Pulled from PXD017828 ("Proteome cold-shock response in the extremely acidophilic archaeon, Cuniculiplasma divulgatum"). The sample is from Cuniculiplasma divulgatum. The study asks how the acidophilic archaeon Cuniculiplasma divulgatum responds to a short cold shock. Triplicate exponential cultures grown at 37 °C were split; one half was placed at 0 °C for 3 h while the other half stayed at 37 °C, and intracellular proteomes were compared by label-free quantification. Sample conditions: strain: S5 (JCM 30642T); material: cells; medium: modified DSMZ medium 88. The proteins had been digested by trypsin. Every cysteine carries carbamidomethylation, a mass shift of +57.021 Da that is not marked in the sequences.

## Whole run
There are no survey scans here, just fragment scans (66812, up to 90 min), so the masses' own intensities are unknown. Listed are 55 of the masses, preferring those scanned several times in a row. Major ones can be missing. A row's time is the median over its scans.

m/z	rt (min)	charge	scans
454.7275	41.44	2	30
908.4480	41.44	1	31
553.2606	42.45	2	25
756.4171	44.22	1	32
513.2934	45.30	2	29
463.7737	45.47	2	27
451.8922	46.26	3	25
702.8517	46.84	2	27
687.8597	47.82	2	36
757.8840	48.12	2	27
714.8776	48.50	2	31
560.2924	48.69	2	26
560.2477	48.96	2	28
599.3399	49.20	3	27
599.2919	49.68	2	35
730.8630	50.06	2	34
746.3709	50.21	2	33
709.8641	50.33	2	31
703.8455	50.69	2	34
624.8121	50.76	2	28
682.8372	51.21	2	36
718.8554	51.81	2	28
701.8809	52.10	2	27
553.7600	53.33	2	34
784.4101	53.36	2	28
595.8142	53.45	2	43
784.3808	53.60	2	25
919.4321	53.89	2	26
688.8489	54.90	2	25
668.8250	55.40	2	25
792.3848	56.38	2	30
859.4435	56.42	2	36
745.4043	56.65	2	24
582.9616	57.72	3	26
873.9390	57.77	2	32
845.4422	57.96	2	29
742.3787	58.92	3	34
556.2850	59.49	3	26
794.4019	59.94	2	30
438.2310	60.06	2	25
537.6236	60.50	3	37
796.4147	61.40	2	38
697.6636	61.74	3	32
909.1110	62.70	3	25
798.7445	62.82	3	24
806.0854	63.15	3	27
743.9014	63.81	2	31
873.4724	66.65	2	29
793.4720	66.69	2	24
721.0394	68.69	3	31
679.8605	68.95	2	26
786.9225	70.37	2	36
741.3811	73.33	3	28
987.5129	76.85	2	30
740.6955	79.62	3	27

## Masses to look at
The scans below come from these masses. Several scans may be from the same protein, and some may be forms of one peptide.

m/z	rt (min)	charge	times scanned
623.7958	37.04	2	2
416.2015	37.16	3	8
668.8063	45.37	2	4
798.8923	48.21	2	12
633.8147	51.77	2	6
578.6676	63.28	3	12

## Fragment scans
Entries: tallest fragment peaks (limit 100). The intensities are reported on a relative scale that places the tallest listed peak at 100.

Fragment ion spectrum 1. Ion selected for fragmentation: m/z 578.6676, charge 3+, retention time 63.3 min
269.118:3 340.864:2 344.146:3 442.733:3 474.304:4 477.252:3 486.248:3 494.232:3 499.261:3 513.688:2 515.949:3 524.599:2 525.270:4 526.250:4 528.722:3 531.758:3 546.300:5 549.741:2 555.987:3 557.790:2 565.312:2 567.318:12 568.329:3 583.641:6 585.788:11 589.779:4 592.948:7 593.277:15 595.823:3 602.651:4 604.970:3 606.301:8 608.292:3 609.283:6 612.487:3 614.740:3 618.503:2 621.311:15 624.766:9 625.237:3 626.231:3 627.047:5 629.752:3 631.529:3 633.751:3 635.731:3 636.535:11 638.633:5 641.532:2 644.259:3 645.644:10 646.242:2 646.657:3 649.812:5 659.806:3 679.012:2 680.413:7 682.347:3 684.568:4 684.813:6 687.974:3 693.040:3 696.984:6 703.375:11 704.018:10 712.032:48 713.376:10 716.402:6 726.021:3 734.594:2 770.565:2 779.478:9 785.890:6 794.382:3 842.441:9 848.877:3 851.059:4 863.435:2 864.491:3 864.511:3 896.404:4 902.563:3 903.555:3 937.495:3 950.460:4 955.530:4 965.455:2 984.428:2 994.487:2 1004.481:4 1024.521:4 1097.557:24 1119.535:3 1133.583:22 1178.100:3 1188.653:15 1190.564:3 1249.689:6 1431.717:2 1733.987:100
Peak annotations: y5 499.261 | y8 842.441 | y9 955.530 | b5 567.318 | b6 680.413 | b7 779.478 | y9-H2O 937.495 | p 1733.987
What it could be:
#1 RPALEIVLTELHSGAK	90%
Source protein: DNA topoisomerase (ATP-hydrolyzing) (CPM_0588, A0A1N5TKJ0)

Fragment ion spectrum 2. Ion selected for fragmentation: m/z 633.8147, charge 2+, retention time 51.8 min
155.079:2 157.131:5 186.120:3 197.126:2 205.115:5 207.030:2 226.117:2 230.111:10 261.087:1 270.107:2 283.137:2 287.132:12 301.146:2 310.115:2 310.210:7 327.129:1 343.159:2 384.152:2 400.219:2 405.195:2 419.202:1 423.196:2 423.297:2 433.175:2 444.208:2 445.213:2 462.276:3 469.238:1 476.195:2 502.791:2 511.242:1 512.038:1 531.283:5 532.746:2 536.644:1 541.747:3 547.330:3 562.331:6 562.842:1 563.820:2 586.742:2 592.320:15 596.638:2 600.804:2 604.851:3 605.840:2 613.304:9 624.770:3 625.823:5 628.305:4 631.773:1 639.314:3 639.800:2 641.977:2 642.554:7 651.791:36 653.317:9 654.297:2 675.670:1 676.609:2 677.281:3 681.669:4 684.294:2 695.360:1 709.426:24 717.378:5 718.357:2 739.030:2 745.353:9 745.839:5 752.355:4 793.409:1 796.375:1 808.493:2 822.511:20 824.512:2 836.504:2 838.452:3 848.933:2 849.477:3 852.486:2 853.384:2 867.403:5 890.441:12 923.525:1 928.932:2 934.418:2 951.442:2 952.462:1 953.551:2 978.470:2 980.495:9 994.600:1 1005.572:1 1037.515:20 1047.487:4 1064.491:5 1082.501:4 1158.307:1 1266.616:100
Peak annotations: y2 230.111 | y3 287.132 | y4 400.219 | y9 951.442 | y10 1082.501 | y10 2+ 541.747 | b4 445.213 | b6 695.360 | b8 867.403 | b9 980.495 | b10 1037.515 | y3-NH3 270.107 | y9-NH3 934.418 | y10-H2O 1064.491 | y10-H2O 2+ 532.746 | a2 157.131 | p 1266.616
What it could be:
#1 ALMEIHGDIGPN	98%
Source protein: DNA-directed RNA polymerase subunit H (CPM_1517, A0A1N5VV01)

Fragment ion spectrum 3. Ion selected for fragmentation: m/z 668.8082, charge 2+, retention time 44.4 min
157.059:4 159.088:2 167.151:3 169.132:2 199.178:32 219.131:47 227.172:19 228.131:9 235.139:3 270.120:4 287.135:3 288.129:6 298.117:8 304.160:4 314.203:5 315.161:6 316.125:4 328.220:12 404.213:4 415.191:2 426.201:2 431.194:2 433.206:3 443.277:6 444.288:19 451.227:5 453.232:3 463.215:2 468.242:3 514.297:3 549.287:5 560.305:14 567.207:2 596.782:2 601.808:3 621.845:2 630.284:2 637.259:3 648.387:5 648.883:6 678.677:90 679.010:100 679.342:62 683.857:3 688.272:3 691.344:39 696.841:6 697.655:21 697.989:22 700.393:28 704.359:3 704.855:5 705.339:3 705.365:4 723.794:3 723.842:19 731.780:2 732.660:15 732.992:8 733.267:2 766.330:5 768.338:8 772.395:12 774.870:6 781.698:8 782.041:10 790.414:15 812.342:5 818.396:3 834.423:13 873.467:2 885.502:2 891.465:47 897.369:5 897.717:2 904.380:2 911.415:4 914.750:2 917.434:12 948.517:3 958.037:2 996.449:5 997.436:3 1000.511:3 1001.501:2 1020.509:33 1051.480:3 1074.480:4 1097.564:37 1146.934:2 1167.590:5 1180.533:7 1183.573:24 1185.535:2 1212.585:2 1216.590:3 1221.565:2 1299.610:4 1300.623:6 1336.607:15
Peak annotations: y2 304.160 | y3 433.206 | y6 812.342 | y7 911.415 | y8 1074.480 | b3 426.201 | y2-NH3 287.135 | y3-H2O 415.191 | p 1336.607
What it could be:
#1 VYYVYSEEER	90%
Source protein: DNA topoisomerase (ATP-hydrolyzing) (CPM_0588, A0A1N5TKJ0)

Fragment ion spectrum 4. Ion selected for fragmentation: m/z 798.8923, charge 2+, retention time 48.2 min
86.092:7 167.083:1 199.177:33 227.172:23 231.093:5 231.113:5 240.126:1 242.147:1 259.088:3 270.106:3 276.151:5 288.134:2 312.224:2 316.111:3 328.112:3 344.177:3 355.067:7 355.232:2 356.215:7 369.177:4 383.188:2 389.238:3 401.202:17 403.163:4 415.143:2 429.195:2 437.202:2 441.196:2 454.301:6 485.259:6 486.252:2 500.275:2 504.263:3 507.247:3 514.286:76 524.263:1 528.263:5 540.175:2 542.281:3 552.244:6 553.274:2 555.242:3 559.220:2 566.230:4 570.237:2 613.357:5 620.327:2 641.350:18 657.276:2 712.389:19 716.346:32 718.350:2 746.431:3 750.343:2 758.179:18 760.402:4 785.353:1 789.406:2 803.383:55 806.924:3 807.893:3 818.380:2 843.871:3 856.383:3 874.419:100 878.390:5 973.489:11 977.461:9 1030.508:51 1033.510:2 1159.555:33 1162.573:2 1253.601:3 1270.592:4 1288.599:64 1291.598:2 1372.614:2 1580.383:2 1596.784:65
Peak annotations: y10 878.390 | y11 977.461 | y13 1253.601 | b2 231.093 | b3 344.177 | b4 507.247 | b5 620.327 | p 1596.784
What it could be:
#1 TEIYIVEGDSAGGSAK	90%
Source protein: DNA topoisomerase (ATP-hydrolyzing) (CPM_0588, A0A1N5TKJ0)

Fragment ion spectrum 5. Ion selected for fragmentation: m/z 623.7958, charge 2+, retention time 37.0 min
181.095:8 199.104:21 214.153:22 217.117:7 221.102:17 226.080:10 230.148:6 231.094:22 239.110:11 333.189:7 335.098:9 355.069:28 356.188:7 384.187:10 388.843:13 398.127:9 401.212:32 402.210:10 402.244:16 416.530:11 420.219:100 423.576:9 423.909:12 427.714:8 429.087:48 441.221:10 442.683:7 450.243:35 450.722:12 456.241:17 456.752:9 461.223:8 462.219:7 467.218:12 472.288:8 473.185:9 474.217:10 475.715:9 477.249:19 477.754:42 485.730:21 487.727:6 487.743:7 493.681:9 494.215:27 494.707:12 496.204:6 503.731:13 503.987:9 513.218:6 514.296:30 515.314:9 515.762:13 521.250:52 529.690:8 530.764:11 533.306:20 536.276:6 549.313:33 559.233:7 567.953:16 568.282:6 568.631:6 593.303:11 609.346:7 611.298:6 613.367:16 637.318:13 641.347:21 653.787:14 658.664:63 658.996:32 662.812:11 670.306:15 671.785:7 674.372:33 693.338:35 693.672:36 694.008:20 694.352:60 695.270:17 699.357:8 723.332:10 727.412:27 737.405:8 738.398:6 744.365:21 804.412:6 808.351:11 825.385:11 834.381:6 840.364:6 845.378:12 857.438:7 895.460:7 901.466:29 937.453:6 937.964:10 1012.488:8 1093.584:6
Peak annotations: y4 450.243 | y5 549.313 | y9 901.466 | y10 2+ 515.762 | y10-H2O 1012.488
What it could be:
#1 TDEGGTHVAGFR	90%
Source protein: DNA topoisomerase (ATP-hydrolyzing) (CPM_0588, A0A1N5TKJ0)

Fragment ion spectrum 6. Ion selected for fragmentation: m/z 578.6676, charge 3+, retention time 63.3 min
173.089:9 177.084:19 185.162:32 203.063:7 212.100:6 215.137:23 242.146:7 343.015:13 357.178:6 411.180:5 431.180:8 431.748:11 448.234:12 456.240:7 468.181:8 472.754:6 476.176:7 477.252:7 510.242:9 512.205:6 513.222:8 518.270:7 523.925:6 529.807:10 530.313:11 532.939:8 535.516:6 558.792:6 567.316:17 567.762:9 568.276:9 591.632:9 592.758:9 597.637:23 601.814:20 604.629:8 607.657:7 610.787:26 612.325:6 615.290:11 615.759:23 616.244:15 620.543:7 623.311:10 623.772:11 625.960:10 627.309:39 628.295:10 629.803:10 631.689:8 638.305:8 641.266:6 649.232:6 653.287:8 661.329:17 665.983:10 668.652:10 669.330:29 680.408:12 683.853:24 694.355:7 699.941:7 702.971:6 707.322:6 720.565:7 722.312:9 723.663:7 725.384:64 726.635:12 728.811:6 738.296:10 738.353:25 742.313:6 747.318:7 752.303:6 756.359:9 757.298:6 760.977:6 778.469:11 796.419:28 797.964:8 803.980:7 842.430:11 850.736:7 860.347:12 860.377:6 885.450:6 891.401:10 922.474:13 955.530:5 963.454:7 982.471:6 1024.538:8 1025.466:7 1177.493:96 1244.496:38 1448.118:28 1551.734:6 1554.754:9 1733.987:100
The same precursor as scan 1 and at about the same time. Shared peaks include scan 1's b5, b6, y8 and y9.
Peak annotations: y8 842.430 | y9 955.530 | b5 567.316 | b6 680.408 | y4-NH3 2+ 173.089 | p 1733.987
What it could be:
#1 RPALEIVLTELHSGAK	90%
Source protein: DNA topoisomerase (ATP-hydrolyzing) (CPM_0588, A0A1N5TKJ0)

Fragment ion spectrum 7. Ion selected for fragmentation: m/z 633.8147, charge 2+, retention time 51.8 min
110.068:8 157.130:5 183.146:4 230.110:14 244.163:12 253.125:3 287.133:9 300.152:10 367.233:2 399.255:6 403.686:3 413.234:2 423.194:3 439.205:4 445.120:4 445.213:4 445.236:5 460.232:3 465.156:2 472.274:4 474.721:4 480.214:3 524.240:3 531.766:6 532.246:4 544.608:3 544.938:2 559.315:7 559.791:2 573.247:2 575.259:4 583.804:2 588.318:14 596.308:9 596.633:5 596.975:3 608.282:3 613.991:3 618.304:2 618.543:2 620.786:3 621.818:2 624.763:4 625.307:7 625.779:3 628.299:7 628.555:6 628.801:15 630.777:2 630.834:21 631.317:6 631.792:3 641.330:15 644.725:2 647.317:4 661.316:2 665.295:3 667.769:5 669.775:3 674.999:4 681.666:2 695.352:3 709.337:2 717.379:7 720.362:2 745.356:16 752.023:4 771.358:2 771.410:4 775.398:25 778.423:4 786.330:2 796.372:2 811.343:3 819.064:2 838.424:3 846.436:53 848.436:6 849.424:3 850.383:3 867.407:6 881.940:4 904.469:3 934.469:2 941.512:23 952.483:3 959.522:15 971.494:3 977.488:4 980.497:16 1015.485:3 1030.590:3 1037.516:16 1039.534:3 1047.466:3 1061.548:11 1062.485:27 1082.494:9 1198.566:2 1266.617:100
The same precursor as scan 2 and at about the same time. The peaks in common include scan 2's b4, b6, b8, b9, b10, y2, y3 and y10.
Peak annotations: y2 230.110 | y3 287.133 | y7 709.337 | y10 1082.494 | b4 445.213 | b6 695.352 | b8 867.407 | b9 980.497 | b10 1037.516 | p-NH3 2+ 625.307 | p 1266.617
What it could be:
#1 ALMEIHGDIGPN	60%
Source protein: DNA-directed RNA polymerase subunit H (CPM_1517, A0A1N5VV01), if the peptide is right

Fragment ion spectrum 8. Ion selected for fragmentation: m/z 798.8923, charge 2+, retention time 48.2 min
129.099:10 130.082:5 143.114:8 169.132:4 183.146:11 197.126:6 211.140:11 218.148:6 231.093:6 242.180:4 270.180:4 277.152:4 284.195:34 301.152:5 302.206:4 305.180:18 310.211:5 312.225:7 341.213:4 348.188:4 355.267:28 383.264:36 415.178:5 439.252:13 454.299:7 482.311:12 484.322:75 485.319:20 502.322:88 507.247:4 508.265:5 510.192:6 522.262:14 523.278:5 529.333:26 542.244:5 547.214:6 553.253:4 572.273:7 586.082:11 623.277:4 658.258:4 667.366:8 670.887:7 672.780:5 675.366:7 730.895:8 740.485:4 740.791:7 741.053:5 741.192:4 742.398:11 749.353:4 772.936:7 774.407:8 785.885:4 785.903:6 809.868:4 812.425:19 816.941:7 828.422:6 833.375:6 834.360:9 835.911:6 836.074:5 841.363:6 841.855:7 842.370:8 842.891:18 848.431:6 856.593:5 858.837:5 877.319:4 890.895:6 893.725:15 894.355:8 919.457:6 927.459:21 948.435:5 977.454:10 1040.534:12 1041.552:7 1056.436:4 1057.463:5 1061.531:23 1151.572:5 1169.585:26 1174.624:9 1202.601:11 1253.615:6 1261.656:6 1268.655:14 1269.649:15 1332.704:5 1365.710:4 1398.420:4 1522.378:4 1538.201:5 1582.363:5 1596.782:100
The same precursor as scan 4 and at about the same time. Recurring here: that scan's b2, b4, y11 and y13.
Peak annotations: y2 218.148 | y3 305.180 | y9 749.353 | y11 977.454 | y13 1253.615 | b2 231.093 | b4 507.247 | b7 848.431 | p 1596.782
What it could be:
#1 TEIYIVEGDSAGGSAK	90%
Source protein: DNA topoisomerase (ATP-hydrolyzing) (CPM_0588, A0A1N5TKJ0)

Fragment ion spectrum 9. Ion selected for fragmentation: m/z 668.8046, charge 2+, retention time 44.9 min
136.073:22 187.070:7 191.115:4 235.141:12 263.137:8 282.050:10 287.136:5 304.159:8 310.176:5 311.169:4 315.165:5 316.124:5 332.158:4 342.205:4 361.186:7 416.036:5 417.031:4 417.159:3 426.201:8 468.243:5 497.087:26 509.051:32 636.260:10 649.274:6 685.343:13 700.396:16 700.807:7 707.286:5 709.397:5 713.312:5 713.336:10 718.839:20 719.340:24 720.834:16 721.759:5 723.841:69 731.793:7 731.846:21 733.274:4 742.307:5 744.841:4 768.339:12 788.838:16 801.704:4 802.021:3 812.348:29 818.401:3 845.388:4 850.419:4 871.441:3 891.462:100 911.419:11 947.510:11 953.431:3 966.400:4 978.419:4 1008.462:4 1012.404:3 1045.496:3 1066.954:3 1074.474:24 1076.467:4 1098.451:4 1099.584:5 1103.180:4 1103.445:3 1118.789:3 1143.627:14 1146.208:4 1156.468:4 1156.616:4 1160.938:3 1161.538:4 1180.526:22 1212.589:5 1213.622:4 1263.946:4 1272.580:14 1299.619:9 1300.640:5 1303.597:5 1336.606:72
The same precursor as scan 3. Shared peaks include scan 3's b3, y2, y6, y7 and y8.
Peak annotations: y2 304.159 | y5 649.274 | y6 812.348 | y7 911.419 | y8 1074.474 | b2 263.137 | b3 426.201 | y2-NH3 287.136 | a2 235.141 | p 1336.606 | imm Y 136.073
What it could be:
#1 VYYVYSEEER	90%
Source protein: DNA topoisomerase (ATP-hydrolyzing) (CPM_0588, A0A1N5TKJ0)

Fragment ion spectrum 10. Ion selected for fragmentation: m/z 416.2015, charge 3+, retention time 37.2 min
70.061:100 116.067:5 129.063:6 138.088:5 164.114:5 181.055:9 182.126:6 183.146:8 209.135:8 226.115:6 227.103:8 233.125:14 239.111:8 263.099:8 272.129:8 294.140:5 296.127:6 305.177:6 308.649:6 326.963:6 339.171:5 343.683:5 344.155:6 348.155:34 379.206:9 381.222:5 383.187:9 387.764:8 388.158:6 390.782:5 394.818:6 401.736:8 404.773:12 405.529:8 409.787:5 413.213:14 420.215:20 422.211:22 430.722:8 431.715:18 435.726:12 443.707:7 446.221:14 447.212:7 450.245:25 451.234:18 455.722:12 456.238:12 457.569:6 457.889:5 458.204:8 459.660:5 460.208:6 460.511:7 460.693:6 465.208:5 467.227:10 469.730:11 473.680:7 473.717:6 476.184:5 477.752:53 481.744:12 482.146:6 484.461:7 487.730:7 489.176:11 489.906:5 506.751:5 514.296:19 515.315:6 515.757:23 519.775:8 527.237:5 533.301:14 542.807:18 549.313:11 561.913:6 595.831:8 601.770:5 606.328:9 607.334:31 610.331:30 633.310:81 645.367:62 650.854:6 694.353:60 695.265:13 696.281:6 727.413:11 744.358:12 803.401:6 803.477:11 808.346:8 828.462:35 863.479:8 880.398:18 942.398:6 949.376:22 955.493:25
The same neutral mass as scan 5, at another charge and at about the same time. Shared peaks include scan 5's y4, y5 and y10 2+.
Peak annotations: y3 379.206 | y4 450.245 | y5 549.313 | y9 2+ 451.234 | y10 2+ 515.757 | y10-H2O 2+ 506.751
What it could be:
#1 TDEGGTHVAGFR	90%
Source protein: DNA topoisomerase (ATP-hydrolyzing) (CPM_0588, A0A1N5TKJ0)

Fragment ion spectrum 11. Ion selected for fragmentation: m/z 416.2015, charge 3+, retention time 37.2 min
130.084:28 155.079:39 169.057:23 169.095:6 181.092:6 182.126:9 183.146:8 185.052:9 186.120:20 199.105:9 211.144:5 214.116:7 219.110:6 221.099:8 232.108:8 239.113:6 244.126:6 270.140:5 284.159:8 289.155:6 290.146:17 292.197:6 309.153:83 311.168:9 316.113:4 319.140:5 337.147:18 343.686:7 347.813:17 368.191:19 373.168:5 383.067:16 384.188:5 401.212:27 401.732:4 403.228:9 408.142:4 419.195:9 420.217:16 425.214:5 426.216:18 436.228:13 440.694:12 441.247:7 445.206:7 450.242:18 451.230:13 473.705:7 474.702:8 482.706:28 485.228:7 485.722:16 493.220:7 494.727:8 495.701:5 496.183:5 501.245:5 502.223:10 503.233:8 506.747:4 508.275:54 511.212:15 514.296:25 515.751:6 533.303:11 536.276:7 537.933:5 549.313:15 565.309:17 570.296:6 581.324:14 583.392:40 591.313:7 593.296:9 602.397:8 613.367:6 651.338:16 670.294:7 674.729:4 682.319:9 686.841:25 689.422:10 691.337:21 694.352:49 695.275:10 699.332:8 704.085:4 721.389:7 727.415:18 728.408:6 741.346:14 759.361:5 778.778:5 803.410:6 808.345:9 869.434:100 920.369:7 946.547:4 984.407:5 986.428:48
The same precursor as scan 10 and at about the same time. Recurring here: that scan's y4, y5, y9 2+ and y10 2+.
Peak annotations: y4 450.242 | y5 549.313 | y6 2+ 343.686 | y9 2+ 451.230 | y10 2+ 515.751 | y10-H2O 2+ 506.747
What it could be:
#1 TDEGGTHVAGFR	90%
Source protein: DNA topoisomerase (ATP-hydrolyzing) (CPM_0588, A0A1N5TKJ0)

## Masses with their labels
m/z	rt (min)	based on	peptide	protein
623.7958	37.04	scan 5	TDEGGTHVAGFR	DNA topoisomerase (ATP-hydrolyzing) (A0A1N5TKJ0)
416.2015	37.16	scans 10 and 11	TDEGGTHVAGFR	DNA topoisomerase (ATP-hydrolyzing) (A0A1N5TKJ0)
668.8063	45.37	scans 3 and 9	VYYVYSEEER	DNA topoisomerase (ATP-hydrolyzing) (A0A1N5TKJ0)
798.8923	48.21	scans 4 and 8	TEIYIVEGDSAGGSAK	DNA topoisomerase (ATP-hydrolyzing) (A0A1N5TKJ0)
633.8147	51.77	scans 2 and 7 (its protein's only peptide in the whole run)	ALMEIHGDIGPN	DNA-directed RNA polymerase subunit H (A0A1N5VV01) (rests on one peptide)
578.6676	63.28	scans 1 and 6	RPALEIVLTELHSGAK	DNA topoisomerase (ATP-hydrolyzing) (A0A1N5TKJ0)

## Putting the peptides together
- Scans 1, 3, 4, 5, 6, 8, 9, 10 and 11: 4 peptides of DNA topoisomerase (ATP-hydrolyzing) (CPM_0588, A0A1N5TKJ0). These scans cover residues 91-106, 293-304, 435-450 and 559-568 of its 649 residues.